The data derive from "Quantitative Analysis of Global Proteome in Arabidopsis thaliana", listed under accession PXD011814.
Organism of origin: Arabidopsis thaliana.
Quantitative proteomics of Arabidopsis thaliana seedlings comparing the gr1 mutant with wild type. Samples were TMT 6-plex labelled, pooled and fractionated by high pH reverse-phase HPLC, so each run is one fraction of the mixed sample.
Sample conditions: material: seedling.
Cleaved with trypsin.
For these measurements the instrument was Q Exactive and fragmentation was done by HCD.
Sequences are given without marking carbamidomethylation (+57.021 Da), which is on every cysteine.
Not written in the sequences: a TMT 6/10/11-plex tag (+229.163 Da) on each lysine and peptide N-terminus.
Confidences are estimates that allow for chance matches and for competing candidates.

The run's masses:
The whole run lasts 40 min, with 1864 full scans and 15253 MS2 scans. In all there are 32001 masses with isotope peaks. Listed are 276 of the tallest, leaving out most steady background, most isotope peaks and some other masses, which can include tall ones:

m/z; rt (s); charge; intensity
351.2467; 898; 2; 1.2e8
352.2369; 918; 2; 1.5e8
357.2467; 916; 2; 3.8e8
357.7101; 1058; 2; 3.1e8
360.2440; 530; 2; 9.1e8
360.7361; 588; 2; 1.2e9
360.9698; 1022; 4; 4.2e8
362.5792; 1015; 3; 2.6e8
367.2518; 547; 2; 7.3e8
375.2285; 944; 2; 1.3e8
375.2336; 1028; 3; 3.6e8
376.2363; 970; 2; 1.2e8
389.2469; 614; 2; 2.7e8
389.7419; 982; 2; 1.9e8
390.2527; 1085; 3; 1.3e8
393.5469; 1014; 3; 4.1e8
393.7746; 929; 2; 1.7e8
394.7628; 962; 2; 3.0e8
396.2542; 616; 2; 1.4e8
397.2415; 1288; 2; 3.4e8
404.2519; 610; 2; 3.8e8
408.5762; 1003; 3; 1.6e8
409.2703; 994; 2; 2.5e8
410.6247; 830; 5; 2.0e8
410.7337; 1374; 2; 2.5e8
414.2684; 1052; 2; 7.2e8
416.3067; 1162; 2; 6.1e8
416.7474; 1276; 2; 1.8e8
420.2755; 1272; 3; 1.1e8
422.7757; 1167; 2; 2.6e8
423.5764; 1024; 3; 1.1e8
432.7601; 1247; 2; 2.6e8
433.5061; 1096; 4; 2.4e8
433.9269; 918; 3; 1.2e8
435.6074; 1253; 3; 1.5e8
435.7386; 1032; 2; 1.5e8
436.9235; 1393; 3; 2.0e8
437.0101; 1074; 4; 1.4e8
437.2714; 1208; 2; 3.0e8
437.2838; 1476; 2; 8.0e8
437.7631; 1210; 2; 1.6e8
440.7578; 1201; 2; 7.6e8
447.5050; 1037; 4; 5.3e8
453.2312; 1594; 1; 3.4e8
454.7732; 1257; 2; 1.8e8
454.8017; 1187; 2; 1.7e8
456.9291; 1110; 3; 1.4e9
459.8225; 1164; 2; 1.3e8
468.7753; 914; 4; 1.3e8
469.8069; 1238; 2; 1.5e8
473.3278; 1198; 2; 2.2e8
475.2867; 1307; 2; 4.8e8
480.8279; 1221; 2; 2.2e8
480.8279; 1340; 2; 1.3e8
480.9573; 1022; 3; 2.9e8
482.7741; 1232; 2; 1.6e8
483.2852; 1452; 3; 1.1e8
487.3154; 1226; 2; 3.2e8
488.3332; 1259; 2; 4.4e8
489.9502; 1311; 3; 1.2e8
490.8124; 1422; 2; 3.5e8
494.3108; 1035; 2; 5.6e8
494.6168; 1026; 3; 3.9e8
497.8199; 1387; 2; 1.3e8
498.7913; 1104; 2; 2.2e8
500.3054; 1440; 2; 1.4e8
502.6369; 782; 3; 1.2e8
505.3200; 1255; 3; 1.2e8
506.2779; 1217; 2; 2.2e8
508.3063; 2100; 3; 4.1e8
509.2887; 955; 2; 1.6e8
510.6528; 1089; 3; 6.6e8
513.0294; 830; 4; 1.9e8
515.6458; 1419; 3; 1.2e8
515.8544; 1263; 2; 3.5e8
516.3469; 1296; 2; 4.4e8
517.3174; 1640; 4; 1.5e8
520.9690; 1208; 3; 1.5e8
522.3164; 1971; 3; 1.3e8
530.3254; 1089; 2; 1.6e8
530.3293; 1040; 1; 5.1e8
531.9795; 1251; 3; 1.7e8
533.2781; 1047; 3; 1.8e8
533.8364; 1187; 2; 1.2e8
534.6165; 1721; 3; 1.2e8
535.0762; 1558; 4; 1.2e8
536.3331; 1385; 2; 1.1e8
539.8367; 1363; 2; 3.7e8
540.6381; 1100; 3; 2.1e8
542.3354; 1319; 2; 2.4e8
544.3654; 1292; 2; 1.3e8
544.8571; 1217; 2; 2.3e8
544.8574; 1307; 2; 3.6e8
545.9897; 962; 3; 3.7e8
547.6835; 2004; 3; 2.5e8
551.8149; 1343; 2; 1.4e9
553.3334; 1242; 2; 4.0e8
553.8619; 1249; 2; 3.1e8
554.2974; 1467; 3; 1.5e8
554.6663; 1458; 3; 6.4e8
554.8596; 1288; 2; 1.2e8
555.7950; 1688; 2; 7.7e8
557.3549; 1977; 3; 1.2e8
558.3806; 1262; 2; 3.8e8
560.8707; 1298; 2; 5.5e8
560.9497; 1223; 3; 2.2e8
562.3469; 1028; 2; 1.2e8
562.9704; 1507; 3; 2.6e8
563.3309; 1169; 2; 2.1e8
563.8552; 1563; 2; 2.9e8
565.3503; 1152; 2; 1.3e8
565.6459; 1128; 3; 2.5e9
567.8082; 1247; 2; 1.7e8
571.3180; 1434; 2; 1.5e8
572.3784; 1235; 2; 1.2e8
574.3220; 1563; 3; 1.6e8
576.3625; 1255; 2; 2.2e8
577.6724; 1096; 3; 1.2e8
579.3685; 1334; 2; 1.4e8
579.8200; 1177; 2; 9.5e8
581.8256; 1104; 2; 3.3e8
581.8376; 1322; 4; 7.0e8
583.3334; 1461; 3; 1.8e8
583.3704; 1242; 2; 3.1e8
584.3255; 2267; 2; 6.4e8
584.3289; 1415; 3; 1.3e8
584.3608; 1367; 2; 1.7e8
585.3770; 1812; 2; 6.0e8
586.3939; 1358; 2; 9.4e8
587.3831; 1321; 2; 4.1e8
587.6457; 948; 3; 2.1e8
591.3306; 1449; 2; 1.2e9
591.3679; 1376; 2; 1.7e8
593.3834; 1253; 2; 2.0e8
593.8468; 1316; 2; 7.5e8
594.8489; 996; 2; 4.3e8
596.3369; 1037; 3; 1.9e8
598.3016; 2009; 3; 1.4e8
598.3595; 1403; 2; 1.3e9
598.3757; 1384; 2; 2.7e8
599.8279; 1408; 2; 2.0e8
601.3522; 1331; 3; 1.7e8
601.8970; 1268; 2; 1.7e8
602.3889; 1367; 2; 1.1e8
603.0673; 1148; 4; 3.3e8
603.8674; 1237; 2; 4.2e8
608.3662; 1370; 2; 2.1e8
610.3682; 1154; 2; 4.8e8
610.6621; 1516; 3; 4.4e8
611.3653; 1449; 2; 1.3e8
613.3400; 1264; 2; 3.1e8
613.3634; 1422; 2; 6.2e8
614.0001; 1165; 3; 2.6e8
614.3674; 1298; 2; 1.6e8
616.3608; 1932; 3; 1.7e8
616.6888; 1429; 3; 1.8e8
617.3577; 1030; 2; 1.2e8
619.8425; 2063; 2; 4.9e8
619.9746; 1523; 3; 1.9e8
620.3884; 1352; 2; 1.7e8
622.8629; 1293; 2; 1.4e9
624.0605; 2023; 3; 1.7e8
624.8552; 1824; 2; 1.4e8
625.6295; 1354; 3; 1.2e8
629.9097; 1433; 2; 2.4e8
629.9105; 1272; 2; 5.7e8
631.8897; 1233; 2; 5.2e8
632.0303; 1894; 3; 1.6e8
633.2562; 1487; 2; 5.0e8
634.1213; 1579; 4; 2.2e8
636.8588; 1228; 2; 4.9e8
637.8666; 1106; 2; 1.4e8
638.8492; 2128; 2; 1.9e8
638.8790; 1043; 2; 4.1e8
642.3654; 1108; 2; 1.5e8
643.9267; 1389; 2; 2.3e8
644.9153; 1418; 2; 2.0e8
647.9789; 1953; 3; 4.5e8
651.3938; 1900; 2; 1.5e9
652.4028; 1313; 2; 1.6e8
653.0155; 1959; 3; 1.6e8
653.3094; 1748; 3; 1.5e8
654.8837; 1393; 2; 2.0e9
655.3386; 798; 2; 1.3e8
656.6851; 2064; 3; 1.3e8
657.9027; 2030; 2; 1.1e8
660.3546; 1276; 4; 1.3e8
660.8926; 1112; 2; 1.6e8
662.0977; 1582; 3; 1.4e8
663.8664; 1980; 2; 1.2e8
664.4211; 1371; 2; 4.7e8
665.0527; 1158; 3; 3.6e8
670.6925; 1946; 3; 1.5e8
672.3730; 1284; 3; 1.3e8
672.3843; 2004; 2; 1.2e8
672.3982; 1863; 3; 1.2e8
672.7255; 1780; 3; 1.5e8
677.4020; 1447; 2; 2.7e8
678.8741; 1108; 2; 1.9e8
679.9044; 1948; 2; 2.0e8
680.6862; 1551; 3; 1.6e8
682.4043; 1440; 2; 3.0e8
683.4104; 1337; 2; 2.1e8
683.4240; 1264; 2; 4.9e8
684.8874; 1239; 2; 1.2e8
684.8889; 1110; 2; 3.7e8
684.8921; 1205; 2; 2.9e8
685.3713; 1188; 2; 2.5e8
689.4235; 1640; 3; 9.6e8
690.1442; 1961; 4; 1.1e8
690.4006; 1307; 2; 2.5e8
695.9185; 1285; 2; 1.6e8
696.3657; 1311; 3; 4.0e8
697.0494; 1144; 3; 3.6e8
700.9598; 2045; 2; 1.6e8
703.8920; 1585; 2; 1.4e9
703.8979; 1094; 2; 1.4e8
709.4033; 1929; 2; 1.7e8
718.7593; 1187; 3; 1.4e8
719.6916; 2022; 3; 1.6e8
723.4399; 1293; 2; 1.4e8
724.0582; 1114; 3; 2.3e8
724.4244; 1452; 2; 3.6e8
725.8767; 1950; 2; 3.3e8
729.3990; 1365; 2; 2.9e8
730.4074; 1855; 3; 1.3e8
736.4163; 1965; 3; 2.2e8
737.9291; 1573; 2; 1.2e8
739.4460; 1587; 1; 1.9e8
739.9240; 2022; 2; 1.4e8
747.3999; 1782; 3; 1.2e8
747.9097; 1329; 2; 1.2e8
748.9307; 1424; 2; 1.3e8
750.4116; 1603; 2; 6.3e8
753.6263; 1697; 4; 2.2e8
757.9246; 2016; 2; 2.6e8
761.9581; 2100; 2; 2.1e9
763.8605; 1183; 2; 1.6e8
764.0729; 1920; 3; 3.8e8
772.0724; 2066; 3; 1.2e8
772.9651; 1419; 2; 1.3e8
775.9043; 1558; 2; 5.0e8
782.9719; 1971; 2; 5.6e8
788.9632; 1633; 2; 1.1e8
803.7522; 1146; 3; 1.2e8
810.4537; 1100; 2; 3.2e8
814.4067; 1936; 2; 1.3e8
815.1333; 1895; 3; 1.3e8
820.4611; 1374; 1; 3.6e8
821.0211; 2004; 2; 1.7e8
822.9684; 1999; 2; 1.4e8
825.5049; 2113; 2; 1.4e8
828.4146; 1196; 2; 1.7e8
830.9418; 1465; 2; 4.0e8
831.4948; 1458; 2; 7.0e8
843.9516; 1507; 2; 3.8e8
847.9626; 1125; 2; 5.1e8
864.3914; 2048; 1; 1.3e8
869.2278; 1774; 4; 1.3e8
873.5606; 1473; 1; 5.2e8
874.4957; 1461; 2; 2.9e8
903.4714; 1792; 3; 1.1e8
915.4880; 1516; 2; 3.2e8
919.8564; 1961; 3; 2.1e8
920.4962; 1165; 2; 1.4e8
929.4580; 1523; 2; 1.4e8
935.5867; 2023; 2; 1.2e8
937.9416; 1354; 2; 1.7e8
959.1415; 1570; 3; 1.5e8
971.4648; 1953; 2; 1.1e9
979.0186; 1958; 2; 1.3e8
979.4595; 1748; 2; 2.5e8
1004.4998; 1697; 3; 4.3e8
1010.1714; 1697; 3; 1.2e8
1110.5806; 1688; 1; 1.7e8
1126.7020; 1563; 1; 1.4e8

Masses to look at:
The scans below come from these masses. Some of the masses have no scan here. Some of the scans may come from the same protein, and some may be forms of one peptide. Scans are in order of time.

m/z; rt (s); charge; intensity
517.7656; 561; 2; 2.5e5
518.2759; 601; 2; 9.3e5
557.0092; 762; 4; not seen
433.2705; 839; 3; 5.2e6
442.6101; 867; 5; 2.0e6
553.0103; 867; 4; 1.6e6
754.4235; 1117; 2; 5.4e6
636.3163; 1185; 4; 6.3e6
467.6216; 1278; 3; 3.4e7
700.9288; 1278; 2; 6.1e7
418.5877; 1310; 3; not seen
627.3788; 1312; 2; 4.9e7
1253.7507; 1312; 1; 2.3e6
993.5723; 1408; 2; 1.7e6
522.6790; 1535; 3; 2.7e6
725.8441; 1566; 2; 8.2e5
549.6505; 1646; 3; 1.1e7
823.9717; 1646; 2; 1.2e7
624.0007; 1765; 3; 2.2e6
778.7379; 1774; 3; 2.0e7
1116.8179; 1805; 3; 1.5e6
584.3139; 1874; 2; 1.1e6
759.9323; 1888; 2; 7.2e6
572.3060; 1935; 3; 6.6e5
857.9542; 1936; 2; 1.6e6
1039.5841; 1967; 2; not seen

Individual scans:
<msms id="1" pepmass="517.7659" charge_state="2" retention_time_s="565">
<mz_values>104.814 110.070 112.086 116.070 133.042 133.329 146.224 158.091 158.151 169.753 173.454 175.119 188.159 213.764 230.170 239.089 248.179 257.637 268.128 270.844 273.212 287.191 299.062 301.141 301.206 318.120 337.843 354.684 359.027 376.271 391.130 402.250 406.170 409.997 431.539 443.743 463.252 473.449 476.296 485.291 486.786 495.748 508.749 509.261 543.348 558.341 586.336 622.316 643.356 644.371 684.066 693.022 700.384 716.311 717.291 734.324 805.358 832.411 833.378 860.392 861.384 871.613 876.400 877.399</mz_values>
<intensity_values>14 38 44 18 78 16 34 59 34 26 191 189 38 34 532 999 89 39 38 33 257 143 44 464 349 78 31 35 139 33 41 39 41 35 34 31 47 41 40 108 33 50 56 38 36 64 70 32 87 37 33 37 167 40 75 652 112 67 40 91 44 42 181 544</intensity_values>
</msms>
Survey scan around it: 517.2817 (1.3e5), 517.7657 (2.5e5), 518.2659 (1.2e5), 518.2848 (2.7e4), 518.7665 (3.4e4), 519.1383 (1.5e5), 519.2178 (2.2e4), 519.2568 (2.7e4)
Annotation:
immonium R-NH3 112.086
immonium C(cam) 133.042
y1-NH3 158.091
y1 175.119
cleaved tag 230.170
a1 273.212
b1 301.206
y2-NH3 318.120
b3 485.291
parent-NH3++ 509.261
a4 558.341
b4 586.336
b5 643.356
b6 700.384
y7-H2O 716.311
y7-NH3 717.291
y7 734.324
Top candidate: APSTGGCR
ID confidence: 95%
From: Protein disulfide-isomerase 5-4 (PDIL5-4, Q9T042)

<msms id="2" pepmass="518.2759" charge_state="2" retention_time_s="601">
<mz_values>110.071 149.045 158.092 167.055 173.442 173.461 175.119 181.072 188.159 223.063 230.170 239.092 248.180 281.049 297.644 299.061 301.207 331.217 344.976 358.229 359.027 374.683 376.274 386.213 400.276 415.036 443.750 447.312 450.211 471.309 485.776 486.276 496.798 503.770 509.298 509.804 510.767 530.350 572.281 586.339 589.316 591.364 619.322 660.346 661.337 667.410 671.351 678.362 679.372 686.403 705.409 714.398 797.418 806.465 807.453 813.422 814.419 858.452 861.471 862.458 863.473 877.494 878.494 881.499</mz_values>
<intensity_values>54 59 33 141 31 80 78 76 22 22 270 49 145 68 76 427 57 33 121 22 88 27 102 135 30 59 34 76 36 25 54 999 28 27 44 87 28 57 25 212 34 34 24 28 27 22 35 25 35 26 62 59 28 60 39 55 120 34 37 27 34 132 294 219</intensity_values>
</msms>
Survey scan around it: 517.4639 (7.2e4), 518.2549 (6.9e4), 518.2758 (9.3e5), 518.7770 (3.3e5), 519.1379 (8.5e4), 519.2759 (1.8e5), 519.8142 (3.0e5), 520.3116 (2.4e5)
Annotation:
y1-NH3 158.092
y1 175.119
cleaved tag 230.170
b1 301.207
y3-CH4SO 386.213
b2 400.276
y3 450.211
b3 471.309
parent-CH4SO++ 486.276
y5-CH4SO 572.281
b4 586.339
a5 686.403
b5 714.398
Top candidate: AVADQM(+15.99)R
ID confidence: 75%
From: SKP1-like protein 3 (ASK3, Q9SL93) (or a close relative), if the peptide is right

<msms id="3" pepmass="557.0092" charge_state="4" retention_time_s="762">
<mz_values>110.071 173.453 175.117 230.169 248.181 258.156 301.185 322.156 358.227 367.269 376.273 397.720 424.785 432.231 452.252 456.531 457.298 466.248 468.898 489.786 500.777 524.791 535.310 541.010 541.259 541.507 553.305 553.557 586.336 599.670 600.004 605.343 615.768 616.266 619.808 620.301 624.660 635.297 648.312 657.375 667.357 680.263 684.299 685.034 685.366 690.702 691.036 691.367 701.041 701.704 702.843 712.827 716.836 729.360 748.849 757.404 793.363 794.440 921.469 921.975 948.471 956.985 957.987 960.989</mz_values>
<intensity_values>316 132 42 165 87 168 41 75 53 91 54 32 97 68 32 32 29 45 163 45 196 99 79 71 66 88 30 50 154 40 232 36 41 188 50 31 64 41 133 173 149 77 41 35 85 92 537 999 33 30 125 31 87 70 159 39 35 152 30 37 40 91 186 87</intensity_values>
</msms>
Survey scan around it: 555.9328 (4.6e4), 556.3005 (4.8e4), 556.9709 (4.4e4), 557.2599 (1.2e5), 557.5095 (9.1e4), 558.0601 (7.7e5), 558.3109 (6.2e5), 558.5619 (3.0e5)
Annotation:
immonium H 110.071
y1 175.117
cleaved tag 230.169
y2-CH4SO 258.156
y2 322.156
b1 358.227
b5++ 397.720
b2 457.298
b6++ 466.248
parent-CH4SO++++ 541.010
parent-CH4SO++++ M+1 541.259
parent-CH4SO++++ M+2 541.507
b3 586.336
y5-CH4SO 616.266
b8++ 619.808
b14+++ 635.297
b9++ 648.312
b4 657.375
y5 680.263
b15+++ 684.299
b10++ 716.836
y6 793.363
b5 794.440
Top candidate: QVEAHHFCGHINEDM(+15.99)R
ID confidence: 99%
From: Oil body-associated protein 1A (OBAP1A, Q9ZVY7)

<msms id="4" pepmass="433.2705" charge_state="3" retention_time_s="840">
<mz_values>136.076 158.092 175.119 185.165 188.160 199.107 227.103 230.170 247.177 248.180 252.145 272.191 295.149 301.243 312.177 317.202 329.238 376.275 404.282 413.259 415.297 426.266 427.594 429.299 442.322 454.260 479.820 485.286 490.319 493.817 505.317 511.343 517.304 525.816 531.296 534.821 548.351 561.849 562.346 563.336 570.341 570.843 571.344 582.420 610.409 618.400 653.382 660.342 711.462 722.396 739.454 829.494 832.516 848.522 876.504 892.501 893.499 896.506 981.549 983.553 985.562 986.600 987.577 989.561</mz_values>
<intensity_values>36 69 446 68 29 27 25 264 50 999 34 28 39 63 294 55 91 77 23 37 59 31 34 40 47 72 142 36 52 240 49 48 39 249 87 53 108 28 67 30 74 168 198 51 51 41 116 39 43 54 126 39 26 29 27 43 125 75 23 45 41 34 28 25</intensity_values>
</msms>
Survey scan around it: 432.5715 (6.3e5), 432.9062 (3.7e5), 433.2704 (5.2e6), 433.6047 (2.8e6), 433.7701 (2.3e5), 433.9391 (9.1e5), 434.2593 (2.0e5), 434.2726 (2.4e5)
Annotation: nothing assigned
Top candidate: no reliable match

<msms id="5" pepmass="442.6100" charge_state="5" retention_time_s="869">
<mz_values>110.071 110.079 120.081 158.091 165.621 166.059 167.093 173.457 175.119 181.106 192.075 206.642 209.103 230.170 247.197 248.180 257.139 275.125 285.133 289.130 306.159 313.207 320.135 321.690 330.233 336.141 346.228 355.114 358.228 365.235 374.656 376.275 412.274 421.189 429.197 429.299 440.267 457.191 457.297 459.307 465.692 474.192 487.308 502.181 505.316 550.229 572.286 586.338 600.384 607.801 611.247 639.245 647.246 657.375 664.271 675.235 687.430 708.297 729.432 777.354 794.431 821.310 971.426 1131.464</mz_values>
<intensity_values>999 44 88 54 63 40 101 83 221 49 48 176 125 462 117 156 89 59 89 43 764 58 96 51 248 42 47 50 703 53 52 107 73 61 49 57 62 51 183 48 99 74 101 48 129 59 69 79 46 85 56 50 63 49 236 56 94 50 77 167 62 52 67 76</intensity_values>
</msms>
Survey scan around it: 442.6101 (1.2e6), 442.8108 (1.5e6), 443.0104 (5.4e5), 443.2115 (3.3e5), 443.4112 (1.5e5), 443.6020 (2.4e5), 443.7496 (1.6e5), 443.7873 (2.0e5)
Against scan 3, this peptide measures about 15.99 Da lighter. Shared peaks include that scan's b1, b2, b3, b4, b5 and y1. Shifted by that mass: scan 3's y2 to 306.159, y5 to 664.271, y6 to 777.354.
Annotation:
immonium H 110.071
immonium F 120.081
y1-NH3 158.091
y1 175.119
int. AH-CO 181.106
int. AH 209.103
cleaved tag 230.170
int. HF-CO 257.139
int. HH 275.125
int. HF 285.133
y2-NH3 289.130
y2 306.159
a1 330.233
b1 358.228
y3 421.189
a2 429.299
b2-NH3 440.267
b2 457.297
y4 550.229
b3 586.338
y5-NH3 647.246
b4 657.375
y5 664.271
y11++ 708.297
y6 777.354
b5 794.431
y8 971.426
y9 1131.464
Top candidate: QVEAHHFCGHINEDMR
ID confidence: 99%
From: Oil body-associated protein 1A (OBAP1A, Q9ZVY7)

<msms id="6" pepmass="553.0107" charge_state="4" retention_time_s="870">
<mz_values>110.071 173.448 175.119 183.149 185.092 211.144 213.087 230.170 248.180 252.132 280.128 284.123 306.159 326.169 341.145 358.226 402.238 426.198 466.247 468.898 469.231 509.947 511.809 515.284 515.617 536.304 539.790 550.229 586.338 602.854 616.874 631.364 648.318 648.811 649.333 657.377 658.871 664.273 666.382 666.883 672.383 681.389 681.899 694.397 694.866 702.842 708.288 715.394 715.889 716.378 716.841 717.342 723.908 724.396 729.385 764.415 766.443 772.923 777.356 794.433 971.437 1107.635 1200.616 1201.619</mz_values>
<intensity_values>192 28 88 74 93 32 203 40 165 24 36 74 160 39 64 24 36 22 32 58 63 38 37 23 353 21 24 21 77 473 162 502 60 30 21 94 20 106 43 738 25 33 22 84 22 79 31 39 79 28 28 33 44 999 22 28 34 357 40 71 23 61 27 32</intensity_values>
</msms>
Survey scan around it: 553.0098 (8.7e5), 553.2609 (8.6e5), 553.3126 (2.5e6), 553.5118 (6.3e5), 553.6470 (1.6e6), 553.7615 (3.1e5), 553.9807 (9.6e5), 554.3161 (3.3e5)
The same neutral mass as scan 5, in a different charge state and at about the same time. The peaks in common include that scan's b4, b5, y1, y2, y4, y5, y6 and y8.
Annotation:
immonium H 110.071
y1 175.119
cleaved tag 230.170
y2 306.159
b1 358.226
b6++ 466.247
b7++ 539.790
y4 550.229
b3 586.338
b9++ 648.318
b4 657.377
y5 664.273
b10++ 716.841
b10++ M+1 717.342
a5 766.443
y6 777.356
b5 794.433
y8 971.437
Top candidate: QVEAHHFCGHINEDMR
ID confidence: 99%
From: Oil body-associated protein 1A (OBAP1A, Q9ZVY7)

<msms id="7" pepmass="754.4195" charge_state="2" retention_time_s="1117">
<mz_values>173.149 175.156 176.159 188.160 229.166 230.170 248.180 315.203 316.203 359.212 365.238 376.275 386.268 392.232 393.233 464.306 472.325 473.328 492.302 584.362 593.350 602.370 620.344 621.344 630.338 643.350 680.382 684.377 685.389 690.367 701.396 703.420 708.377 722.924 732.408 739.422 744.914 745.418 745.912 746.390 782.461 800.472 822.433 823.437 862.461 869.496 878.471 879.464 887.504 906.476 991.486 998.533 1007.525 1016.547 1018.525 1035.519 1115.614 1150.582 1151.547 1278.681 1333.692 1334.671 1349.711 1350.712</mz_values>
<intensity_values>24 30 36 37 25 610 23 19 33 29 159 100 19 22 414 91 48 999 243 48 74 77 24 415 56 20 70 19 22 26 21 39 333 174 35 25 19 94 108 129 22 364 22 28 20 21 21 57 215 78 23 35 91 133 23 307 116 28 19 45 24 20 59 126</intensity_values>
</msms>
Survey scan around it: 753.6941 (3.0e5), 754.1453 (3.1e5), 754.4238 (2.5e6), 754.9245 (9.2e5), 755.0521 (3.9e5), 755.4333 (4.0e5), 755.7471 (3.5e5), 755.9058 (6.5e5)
Annotation:
cleaved tag 230.170
a1 365.238
y1 376.275
b1 393.233
a2 464.306
y2 473.328
b2 492.302
y3-H2O 584.362
a3 593.350
y3 602.370
b3 621.344
a4 680.382
b4-H2O 690.367
y4 703.420
b4 708.377
parent-H2O++ 745.418
parent-NH3++ 745.912
y5-H2O 782.461
y5 800.472
y6-H2O 869.496
y6 887.504
b6 906.476
y7-H2O 998.533
a7 1007.525
y7 1016.547
b7 1035.519
y8 1115.614
Top candidate: YVESPTEPK
ID confidence: 90%
From: Alpha/beta-Hydrolases superfamily protein (MAB16.20, F4K2Y3)

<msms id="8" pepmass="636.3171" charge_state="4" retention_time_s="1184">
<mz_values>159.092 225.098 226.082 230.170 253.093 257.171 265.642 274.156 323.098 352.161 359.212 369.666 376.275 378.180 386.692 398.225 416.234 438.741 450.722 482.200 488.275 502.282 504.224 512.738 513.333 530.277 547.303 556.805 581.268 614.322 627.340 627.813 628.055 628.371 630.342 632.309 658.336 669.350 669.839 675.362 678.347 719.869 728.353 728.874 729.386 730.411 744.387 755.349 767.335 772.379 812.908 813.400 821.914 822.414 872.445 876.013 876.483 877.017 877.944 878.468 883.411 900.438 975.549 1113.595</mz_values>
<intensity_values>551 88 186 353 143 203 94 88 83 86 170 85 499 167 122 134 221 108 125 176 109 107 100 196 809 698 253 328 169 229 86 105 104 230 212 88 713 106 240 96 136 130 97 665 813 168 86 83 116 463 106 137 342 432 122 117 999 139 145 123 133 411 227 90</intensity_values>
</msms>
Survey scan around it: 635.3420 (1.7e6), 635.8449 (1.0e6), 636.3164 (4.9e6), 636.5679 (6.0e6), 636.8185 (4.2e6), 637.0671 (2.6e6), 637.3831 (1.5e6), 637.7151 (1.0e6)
Annotation:
immonium W 159.092
int. DH-CO 225.098
cleaved tag 230.170
int. DH 253.093
y2++ 257.171
int. DHV 352.161
b1 359.212
y1 376.275
b2-H2O 398.225
b2 416.234
y5++ 438.741
int. TQDH 482.200
y6++ 488.275
a3 502.282
y2 513.333
b3 530.277
y7++ 556.805
y8++ 614.322
a4 630.342
b4 658.336
y9-H2O++ 669.350
y9-NH3++ 669.839
y9++ 678.347
y10-H2O++ 719.869
y10++ 728.874
a5 744.387
b5-NH3 755.349
b5 772.379
y11-H2O++ 812.908
y11-NH3++ 813.400
y11++ 821.914
y11++ M+1 822.414
a6 872.445
y5 876.483
b6-NH3 883.411
b6 900.438
y6 975.549
Top candidate: EGNQNQWTQDHVFTDHK
ID confidence: 99%
From: Protein transport protein SEC13 homolog B (SEC13B, O64740)

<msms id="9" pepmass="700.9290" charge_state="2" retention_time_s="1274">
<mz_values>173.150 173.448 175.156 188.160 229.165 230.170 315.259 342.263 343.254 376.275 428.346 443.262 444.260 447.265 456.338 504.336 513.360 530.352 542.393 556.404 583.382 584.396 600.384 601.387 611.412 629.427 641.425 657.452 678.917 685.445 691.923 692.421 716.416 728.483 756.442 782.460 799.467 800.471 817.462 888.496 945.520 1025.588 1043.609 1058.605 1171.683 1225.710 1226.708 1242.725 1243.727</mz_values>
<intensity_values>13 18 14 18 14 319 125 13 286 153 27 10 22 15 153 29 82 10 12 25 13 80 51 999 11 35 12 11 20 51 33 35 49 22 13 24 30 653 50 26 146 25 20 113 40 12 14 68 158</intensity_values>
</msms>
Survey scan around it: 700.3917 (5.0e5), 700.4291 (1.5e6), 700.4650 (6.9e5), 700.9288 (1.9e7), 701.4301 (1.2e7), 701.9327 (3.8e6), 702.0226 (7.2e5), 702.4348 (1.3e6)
Annotation:
cleaved tag 230.170
a1 315.259
b1 343.254
y1 376.275
a2 428.346
b2 456.338
y2 504.336
b3 513.360
a4 556.404
b4 584.396
y3 601.387
a5 657.452
b5 685.445
parent-H2O++ 691.923
parent-NH3++ 692.421
y4 716.416
b6-H2O 782.460
b6 800.471
y5 817.462
y6 888.496
y7 945.520
b8 1025.588
y8 1058.605
Top candidate: LIGATDPQK
ID confidence: 99%
From: Nucleoside diphosphate kinase III, chloroplastic/mitochondrial (NDPK3, O49203) (or a close relative)

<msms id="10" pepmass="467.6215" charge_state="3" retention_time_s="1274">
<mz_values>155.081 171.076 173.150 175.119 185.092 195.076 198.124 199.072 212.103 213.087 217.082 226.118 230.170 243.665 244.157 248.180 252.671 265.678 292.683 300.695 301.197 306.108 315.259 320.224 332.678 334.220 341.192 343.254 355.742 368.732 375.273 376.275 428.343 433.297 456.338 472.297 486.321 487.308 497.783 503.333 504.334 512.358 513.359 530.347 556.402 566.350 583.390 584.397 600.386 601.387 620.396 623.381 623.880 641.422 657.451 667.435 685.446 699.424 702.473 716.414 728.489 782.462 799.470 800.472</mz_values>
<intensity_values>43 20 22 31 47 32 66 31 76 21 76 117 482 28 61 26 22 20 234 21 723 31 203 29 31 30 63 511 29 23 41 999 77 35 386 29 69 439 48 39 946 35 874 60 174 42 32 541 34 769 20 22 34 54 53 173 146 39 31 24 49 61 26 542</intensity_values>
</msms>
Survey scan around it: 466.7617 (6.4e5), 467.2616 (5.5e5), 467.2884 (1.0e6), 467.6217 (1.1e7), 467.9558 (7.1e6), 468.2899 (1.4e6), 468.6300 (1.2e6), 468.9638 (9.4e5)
The same neutral mass as scan 9, at another charge and at about the same time. The peaks in common include that scan's b3, b4, b5, b6, y1, y2, y3 and y4.
Annotation:
int. DP-CO 185.092
int. PQ-CO 198.124
int. TD-H2O 199.072
int. DP 213.087
int. TD 217.082
int. PQ 226.118
cleaved tag 230.170
y2-NH3++ 244.157
y2++ 252.671
y3-NH3++ 292.683
y3++ 301.197
a1 315.259
b1 343.254
y1 376.275
a2 428.343
b2 456.338
y2-H2O 486.321
y2-NH3 487.308
y2 504.334
b3 513.359
a4 556.402
b4 584.397
y3 601.387
a5 657.451
b5-H2O 667.435
b5 685.446
y4 716.414
b6-H2O 782.462
b6 800.472
Top candidate: LIGATDPQK
ID confidence: 99%
From: Nucleoside diphosphate kinase III, chloroplastic/mitochondrial (NDPK3, O49203) (or a close relative)

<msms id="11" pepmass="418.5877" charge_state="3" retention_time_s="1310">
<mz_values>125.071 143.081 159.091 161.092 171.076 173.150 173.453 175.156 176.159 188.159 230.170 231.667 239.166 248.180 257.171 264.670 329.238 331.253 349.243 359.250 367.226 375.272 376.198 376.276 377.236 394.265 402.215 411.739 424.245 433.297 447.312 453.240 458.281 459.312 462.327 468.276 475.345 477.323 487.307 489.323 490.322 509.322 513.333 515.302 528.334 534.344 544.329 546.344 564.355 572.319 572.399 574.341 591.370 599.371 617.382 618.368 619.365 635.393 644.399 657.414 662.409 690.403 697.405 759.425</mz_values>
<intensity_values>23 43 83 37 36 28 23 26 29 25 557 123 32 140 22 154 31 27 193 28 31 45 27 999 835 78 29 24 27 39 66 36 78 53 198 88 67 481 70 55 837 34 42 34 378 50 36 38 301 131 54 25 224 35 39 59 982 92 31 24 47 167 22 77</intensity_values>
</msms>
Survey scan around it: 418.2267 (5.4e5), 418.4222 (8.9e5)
Annotation:
cleaved tag 230.170
y2++ 239.166
a1 349.243
y1-NH3 359.250
y1 376.276
b1 377.236
y2-H2O 459.312
a2 462.327
y2 477.323
b2 490.322
y3-H2O 546.344
y3 564.355
a3 591.370
y4-H2O 617.382
y4-NH3 618.368
b3 619.365
y4 635.393
a4 662.409
b4 690.403
b5-H2O 759.425
Top candidate: FIEASTK
ID confidence: 98%
From: Putative gamma-glutamylcyclotransferase (AT9943_LOCUS12346, A0A7G2EP85)

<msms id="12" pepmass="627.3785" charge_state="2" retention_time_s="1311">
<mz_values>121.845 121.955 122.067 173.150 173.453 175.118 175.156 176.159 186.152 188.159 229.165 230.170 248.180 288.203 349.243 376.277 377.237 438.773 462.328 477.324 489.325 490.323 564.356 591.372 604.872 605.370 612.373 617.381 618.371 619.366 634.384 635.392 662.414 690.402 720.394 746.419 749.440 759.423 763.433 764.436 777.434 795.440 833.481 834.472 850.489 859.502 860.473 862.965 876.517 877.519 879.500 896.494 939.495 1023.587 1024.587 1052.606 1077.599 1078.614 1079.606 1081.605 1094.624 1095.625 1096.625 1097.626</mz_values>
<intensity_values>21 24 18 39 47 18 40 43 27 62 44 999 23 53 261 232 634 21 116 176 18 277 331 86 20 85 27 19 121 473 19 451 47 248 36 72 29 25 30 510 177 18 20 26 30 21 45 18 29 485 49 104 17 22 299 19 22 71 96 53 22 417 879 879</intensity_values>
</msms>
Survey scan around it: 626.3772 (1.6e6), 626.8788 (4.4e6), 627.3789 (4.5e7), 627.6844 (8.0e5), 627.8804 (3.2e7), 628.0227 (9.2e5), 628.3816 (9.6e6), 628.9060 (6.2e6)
The same neutral mass as scan 11, at another charge and at about the same time. Recurring here: scan 11's b1, b2, b3, b4, y1, y2, y3 and y4.
Annotation:
cleaved tag 230.170
a1 349.243
y1 376.277
b1 377.237
a2 462.328
y2 477.324
b2 490.323
y3 564.356
a3 591.372
y4-H2O 617.381
parent-H2O++ 618.371
b3 619.366
y4 635.392
b4 690.402
y5-H2O 746.419
a5 749.440
b5-H2O 759.423
y5 764.436
b5 777.434
y6-H2O 859.502
b6-H2O 860.473
y6 877.519
Top candidate: FIEASTK
ID confidence: 99%
From: Putative gamma-glutamylcyclotransferase (AT9943_LOCUS12346, A0A7G2EP85)

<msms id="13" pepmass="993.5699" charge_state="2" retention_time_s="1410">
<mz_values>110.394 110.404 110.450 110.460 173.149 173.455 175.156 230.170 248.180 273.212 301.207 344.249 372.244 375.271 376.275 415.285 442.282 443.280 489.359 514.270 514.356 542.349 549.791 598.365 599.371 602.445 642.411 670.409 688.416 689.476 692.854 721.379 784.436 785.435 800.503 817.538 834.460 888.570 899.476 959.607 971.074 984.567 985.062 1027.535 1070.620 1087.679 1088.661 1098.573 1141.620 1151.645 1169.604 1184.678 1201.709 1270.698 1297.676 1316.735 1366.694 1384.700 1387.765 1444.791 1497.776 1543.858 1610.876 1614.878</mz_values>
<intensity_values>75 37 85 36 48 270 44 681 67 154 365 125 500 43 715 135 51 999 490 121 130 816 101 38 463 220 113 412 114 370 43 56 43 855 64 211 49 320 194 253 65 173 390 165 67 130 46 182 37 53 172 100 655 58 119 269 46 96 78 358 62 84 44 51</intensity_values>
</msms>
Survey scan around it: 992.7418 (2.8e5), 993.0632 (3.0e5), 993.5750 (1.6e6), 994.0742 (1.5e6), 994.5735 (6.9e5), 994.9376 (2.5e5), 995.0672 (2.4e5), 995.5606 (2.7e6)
Annotation: nothing assigned
Top candidate: unassigned

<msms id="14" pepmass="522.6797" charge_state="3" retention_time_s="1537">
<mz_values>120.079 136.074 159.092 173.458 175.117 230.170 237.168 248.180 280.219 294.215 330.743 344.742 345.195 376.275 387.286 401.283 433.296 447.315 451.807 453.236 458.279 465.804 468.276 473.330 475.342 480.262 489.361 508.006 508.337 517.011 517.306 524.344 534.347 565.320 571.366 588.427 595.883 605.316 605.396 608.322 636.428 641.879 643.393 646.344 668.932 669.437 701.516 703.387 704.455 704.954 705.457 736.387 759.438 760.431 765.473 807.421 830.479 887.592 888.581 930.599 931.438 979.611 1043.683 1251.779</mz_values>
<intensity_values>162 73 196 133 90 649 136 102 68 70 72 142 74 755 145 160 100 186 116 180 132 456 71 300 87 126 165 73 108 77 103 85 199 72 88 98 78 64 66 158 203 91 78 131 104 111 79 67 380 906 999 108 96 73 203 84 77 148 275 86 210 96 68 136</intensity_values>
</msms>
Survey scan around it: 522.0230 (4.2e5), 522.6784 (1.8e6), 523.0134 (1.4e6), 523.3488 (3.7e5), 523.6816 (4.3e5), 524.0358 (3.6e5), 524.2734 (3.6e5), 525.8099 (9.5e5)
Annotation:
immonium F 120.079
cleaved tag 230.170
b1++ 294.215
b2++ 344.742
y1 376.275
b3++ 401.283
b4++ 465.804
b6++ 595.883
y3 636.428
y4 765.473
b4 930.599
y6 979.611
b5 1043.683
Top candidate: KTLEIFK
ID confidence: 99%
From: UPF0496 protein At3g28270 (At3g28270, Q9LHD9)

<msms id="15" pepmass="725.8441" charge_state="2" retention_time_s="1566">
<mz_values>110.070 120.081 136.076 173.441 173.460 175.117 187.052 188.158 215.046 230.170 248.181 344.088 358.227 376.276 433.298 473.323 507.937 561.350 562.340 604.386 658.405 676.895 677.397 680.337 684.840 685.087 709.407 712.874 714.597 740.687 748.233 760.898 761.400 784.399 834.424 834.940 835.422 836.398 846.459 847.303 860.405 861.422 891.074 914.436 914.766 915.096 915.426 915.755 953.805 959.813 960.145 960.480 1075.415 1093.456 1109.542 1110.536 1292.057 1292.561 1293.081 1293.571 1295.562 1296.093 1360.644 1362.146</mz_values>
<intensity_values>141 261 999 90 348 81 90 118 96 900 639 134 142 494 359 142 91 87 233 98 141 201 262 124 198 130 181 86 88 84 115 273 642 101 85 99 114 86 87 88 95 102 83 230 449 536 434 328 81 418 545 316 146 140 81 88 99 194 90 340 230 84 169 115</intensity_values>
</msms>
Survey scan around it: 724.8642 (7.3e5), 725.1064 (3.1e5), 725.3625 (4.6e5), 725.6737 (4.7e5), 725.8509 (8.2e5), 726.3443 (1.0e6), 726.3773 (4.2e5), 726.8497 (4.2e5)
Annotation: nothing assigned
Top candidate: not identified

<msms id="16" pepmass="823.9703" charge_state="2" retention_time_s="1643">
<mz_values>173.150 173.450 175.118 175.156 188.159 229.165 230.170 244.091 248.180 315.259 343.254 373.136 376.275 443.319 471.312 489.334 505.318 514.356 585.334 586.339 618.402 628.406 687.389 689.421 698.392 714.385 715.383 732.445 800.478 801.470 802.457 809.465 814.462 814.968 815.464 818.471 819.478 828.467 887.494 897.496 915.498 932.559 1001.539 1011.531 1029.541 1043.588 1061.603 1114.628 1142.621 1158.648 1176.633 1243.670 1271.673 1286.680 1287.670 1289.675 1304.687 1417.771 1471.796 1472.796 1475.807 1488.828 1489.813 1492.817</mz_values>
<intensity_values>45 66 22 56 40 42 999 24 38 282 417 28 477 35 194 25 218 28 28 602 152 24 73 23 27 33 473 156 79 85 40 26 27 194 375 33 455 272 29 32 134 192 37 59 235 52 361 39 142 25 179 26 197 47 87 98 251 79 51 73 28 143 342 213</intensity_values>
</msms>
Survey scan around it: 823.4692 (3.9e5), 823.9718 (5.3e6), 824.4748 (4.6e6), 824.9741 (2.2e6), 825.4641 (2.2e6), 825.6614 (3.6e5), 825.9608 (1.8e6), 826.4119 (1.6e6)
Annotation:
cleaved tag 230.170
int. QD 244.091
a1 315.259
b1 343.254
int. QDE 373.136
y1 376.275
a2 443.319
b2 471.312
y2 505.318
b3 586.339
y3 618.402
a4 687.389
b4 715.383
y4 732.445
y5-H2O 801.470
y5-NH3 802.457
parent-H2O++ 814.968
parent-NH3++ 815.464
y5 819.478
b5 828.467
b6 915.498
y6 932.559
a7 1001.539
b7-H2O 1011.531
b7 1029.541
y7-H2O 1043.588
y7 1061.603
a8 1114.628
b8 1142.621
y8 1176.633
a9 1243.670
b9 1271.673
y9-H2O 1286.680
y9-NH3 1287.670
y9 1304.687
Top candidate: IQDEISNLEK
ID confidence: 99%
From: UPF0496 protein At3g28270 (At3g28270, Q9LHD9)

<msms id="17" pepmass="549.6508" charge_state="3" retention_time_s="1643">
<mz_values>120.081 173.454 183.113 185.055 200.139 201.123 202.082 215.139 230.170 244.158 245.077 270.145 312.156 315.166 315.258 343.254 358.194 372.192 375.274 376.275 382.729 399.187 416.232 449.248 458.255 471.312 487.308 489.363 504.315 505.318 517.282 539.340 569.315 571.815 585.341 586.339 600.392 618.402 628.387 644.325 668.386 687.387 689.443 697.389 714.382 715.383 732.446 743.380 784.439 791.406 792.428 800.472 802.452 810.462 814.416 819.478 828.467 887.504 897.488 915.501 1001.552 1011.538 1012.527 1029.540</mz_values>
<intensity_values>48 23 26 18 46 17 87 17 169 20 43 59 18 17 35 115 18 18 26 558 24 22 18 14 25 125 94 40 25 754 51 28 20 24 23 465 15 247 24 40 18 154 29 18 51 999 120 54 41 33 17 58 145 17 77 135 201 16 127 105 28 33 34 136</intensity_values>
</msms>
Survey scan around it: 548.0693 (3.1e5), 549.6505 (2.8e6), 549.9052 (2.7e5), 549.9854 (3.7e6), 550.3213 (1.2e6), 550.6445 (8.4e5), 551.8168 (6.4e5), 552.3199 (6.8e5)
The same neutral mass as scan 16, in a different charge state and at about the same time. Shared peaks include scan 16's b5, b6, b7, y1, y2, y3, y4 and y5.
Annotation:
int. IS-H2O 183.113
int. IS 201.123
int. SN 202.082
cleaved tag 230.170
y2-H2O++ 244.158
int. DE 245.077
int. ISN 315.166
a1 315.258
b1 343.254
y1 376.275
b2 471.312
y2-H2O 487.308
y2 505.318
b3-NH3 569.315
b3 586.339
y3-H2O 600.392
y3 618.402
a4 687.387
b4 715.383
y4 732.446
a5 800.472
y5-NH3 802.452
b5-H2O 810.462
y5 819.478
b5 828.467
a6 887.504
b6-H2O 897.488
b6 915.501
a7 1001.552
b7-H2O 1011.538
b7 1029.540
Top candidate: IQDEISNLEK
ID confidence: 99%
From: UPF0496 protein At3g28270 (At3g28270, Q9LHD9)

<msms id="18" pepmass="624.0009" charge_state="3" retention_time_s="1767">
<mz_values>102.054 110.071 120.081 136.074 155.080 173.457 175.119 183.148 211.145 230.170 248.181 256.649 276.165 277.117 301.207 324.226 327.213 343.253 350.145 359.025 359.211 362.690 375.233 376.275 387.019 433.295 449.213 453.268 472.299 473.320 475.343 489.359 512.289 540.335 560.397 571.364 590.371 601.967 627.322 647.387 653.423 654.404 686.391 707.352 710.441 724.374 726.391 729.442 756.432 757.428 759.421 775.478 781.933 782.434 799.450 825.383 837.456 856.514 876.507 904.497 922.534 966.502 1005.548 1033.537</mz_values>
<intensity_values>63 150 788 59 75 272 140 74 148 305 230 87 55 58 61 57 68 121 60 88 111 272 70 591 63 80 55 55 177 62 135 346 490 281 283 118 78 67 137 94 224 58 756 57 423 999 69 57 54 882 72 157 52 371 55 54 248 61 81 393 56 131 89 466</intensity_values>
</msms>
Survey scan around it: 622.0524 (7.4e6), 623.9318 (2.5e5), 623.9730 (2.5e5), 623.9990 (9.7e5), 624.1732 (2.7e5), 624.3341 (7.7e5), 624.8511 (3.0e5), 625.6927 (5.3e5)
Annotation:
immonium E 102.054
immonium H 110.071
immonium F 120.081
y1 175.119
int. LP-CO 183.148
int. LP 211.145
cleaved tag 230.170
y4++ 256.649
y2 276.165
int. FE 277.117
int. PDH 350.145
b1 359.211
y6++ 362.690
y3 375.233
int. PDHV 449.213
b2 472.299
y4 512.289
b3 571.364
y5 627.322
b4 686.391
y6-NH3 707.352
y6 724.374
b5 757.428
y7 837.456
a6 876.507
b6 904.497
y8 966.502
a7 1005.548
b7 1033.537
Top candidate: ELVDAFELPDHVTR
ID confidence: 99%
From: Acyl-coenzyme A oxidase 2, peroxisomal (ACX2, O65201)

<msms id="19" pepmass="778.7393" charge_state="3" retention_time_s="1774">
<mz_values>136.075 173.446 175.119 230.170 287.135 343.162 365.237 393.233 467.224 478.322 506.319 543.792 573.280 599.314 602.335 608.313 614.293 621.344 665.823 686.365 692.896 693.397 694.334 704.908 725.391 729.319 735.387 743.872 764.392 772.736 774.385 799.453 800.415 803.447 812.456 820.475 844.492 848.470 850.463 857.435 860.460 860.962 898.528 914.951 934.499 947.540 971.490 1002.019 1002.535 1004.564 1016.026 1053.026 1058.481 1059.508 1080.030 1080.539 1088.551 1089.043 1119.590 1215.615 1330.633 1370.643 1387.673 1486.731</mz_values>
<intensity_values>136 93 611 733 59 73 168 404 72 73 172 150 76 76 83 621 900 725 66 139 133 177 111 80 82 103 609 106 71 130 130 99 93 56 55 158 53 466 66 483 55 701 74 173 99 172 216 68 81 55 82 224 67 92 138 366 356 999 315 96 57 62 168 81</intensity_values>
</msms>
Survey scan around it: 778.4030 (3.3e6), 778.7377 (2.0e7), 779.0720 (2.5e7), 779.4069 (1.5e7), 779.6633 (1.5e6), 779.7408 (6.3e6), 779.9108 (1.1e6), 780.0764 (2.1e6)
Annotation:
immonium Y 136.075
y1 175.119
cleaved tag 230.170
y2-NH3 287.135
int. IDN 343.162
a1 365.237
b1 393.233
y3 467.224
a2 478.322
b2 506.319
y6++ 543.792
y7-H2O++ 599.314
int. DEK 602.335
y7++ 608.313
y4 614.293
b3 621.344
y8++ 665.823
y9++ 694.334
y5 729.319
b4 735.387
y10++ 743.872
parent-H2O+++ 772.736
y11++ 800.415
b10++ 803.447
a5 820.475
b5 848.470
y12++ 857.435
b11++ 860.962
y13++ 914.951
b12++ 934.499
b6 947.540
y14++ 971.490
b7 1004.564
b13++ 1016.026
b14++ 1080.539
b8 1119.590
y7 1215.615
y9-NH3 1370.643
y9 1387.673
y10 1486.731
Top candidate: YIDNLVGDEKDFYER
ID confidence: 99%
From: Alpha/beta-Hydrolases superfamily protein (MAB16.20, F4K2Y3)

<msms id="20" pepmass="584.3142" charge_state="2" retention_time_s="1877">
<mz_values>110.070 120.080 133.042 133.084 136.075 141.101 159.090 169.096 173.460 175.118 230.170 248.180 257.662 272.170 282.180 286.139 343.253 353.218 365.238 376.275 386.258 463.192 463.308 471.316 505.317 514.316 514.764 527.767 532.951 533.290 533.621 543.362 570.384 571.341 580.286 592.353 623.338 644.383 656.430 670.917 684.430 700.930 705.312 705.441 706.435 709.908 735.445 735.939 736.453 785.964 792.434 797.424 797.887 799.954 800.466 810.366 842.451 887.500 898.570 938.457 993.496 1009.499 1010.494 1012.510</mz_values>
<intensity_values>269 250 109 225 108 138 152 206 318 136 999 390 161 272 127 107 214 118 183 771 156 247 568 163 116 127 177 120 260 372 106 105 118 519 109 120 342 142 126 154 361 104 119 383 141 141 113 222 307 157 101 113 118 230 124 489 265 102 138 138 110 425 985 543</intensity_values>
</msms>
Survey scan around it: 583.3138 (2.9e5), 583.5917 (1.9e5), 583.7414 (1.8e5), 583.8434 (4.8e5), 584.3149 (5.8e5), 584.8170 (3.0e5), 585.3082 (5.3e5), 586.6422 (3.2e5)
Annotation: nothing assigned
Top candidate: unknown

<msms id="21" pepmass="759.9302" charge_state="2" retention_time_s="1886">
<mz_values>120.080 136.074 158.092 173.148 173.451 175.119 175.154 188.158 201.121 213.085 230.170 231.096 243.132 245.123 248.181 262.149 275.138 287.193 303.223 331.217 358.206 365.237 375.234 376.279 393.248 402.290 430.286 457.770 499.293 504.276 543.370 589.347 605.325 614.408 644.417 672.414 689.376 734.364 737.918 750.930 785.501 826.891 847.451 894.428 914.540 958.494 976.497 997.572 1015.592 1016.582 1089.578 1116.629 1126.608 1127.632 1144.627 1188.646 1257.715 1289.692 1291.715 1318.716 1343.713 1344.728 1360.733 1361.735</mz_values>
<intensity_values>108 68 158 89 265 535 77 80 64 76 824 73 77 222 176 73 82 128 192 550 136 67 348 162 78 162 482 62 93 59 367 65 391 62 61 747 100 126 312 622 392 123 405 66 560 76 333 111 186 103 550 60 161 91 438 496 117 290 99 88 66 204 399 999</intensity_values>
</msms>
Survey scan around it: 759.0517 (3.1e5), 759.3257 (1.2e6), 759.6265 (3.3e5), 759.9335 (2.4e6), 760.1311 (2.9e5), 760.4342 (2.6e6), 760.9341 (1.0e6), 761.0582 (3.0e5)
Annotation:
y1-NH3 158.092
y1 175.119
int. LS 201.121
int. ET-H2O 213.085
cleaved tag 230.170
int. ET 231.096
int. LE 243.132
y2-NH3 245.123
y2 262.149
a1 303.223
b1 331.217
y3-NH3 358.206
y3 375.234
a2 402.290
b2 430.286
y4 504.276
b3 543.370
y5 605.325
a4 644.417
b4 672.414
y6 734.364
parent-H2O++ 750.930
b5 785.501
y7 847.451
b6 914.540
y8 976.497
b7-H2O 997.572
b7 1015.592
y9 1089.578
a8 1116.629
b8-H2O 1126.608
b8 1144.627
y10 1188.646
b9 1257.715
Top candidate: TVLELETELSR
ID confidence: 99%
From: Phragmoplastin DRP1A (DRP1A, P42697)

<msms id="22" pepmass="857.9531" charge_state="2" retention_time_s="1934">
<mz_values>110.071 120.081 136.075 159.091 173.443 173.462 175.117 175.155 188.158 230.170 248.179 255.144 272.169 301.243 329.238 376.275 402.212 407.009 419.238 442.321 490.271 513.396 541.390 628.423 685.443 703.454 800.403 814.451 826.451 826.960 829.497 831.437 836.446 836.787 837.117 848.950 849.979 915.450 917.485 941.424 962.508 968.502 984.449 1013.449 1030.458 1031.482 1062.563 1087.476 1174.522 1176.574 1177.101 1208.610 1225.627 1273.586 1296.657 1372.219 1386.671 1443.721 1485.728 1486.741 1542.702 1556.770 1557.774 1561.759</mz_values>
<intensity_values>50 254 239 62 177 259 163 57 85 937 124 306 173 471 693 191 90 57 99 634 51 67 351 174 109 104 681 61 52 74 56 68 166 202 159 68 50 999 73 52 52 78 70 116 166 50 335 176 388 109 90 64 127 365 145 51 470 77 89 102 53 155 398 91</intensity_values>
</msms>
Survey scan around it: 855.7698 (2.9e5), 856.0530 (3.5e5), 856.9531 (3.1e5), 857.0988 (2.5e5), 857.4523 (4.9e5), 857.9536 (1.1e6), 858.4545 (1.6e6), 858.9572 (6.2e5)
Annotation:
immonium F 120.081
immonium Y 136.075
y1 175.117
cleaved tag 230.170
y2-NH3 255.144
y2 272.169
a1 301.243
b1 329.238
y3-NH3 402.212
y3 419.238
b2 442.321
y4 490.271
a3 513.396
b3 541.390
b4 628.423
b5 685.443
y6 800.403
parent-H2O++ 848.950
y7 915.450
y8-NH3 1013.449
y8 1030.458
b8 1062.563
y9 1087.476
y10 1174.522
b9-NH3 1208.610
b9 1225.627
y11 1273.586
b10 1296.657
y12 1386.671
b11 1443.721
Top candidate: VLVSGN(+0.98)DFYAFPR
ID confidence: 85%
From: Alpha/beta-Hydrolases superfamily protein (MAB16.20, F4K2Y3)

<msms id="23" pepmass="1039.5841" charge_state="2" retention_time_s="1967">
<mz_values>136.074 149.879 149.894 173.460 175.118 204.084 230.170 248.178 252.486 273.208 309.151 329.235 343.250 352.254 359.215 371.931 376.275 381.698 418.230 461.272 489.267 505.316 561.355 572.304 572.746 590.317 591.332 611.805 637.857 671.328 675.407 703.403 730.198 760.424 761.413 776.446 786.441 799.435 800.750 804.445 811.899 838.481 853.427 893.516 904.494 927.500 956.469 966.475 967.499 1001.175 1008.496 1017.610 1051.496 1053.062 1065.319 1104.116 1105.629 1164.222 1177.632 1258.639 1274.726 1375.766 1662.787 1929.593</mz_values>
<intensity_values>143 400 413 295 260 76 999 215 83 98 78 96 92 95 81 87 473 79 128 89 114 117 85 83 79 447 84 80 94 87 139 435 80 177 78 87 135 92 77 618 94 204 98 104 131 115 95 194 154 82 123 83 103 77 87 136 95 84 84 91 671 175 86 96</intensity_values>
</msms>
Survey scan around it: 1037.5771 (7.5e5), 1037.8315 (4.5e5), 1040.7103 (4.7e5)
Annotation:
immonium Y 136.074
cleaved tag 230.170
y1 376.275
b2 418.230
a3 461.272
b3 489.267
y2 505.316
b4-H2O 572.304
b4 590.317
y9++ 637.857
a5 675.407
b5 703.403
a6 776.446
b6-H2O 786.441
b6 804.445
y5 838.481
y9 1274.726
y10 1375.766
Top candidate: GMATLTPPIEGYLEK
ID confidence: 99%
From: hypothetical protein (At4g05400, A0A384LFU6)

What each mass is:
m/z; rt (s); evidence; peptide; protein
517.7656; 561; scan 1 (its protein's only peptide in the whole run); APSTGGCR; PDIL5-4 (rests on one peptide)
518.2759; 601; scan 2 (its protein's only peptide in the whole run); AVADQM(+15.99)R (uncertain); ASK3 (or a close relative), if the peptide is right (rests on one peptide)
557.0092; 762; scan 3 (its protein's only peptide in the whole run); QVEAHHFCGHINEDM(+15.99)R; OBAP1A (rests on one peptide)
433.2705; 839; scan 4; unlabelled; -
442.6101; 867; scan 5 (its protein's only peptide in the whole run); QVEAHHFCGHINEDMR; OBAP1A (rests on one peptide)
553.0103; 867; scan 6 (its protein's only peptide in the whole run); QVEAHHFCGHINEDMR; OBAP1A (rests on one peptide)
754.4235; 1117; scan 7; YVESPTEPK; MAB16.20
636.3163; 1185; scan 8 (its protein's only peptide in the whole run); EGNQNQWTQDHVFTDHK; SEC13B (rests on one peptide)
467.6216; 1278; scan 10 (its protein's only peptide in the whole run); LIGATDPQK; NDPK3 (or a close relative) (rests on one peptide)
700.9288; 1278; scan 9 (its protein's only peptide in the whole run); LIGATDPQK; NDPK3 (or a close relative) (rests on one peptide)
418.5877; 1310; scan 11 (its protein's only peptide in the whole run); FIEASTK; Putative gamma-glutamylcyclotransferase (A0A7G2EP85) (rests on one peptide)
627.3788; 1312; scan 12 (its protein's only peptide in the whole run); FIEASTK; Putative gamma-glutamylcyclotransferase (A0A7G2EP85) (rests on one peptide)
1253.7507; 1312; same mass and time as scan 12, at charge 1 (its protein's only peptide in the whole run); FIEASTK; Putative gamma-glutamylcyclotransferase (A0A7G2EP85) (rests on one peptide)
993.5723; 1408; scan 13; unlabelled; -
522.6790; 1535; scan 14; KTLEIFK; At3g28270
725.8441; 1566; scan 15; unlabelled; -
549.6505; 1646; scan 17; IQDEISNLEK; At3g28270
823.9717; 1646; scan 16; IQDEISNLEK; At3g28270
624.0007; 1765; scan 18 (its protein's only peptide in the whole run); ELVDAFELPDHVTR; ACX2 (rests on one peptide)
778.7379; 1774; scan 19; YIDNLVGDEKDFYER; MAB16.20
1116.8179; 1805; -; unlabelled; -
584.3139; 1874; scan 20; unlabelled; -
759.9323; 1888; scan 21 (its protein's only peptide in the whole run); TVLELETELSR; DRP1A (rests on one peptide)
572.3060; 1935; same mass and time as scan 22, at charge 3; VLVSGN(+0.98)DFYAFPR; MAB16.20
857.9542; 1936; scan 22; VLVSGN(+0.98)DFYAFPR; MAB16.20
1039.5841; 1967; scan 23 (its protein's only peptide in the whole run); GMATLTPPIEGYLEK; hypothetical protein (A0A384LFU6) (rests on one peptide)

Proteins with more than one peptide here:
- Scans 7, 19 and 22: 3 peptides of Alpha/beta-Hydrolases superfamily protein (MAB16.20, F4K2Y3). These scans cover residues 235-247, 296-304 and 621-635 of its 730 residues.
- Scans 14, 16 and 17: 2 peptides of UPF0496 protein At3g28270 (At3g28270, Q9LHD9). These scans cover residues 106-112 and 198-207 of its 374 residues.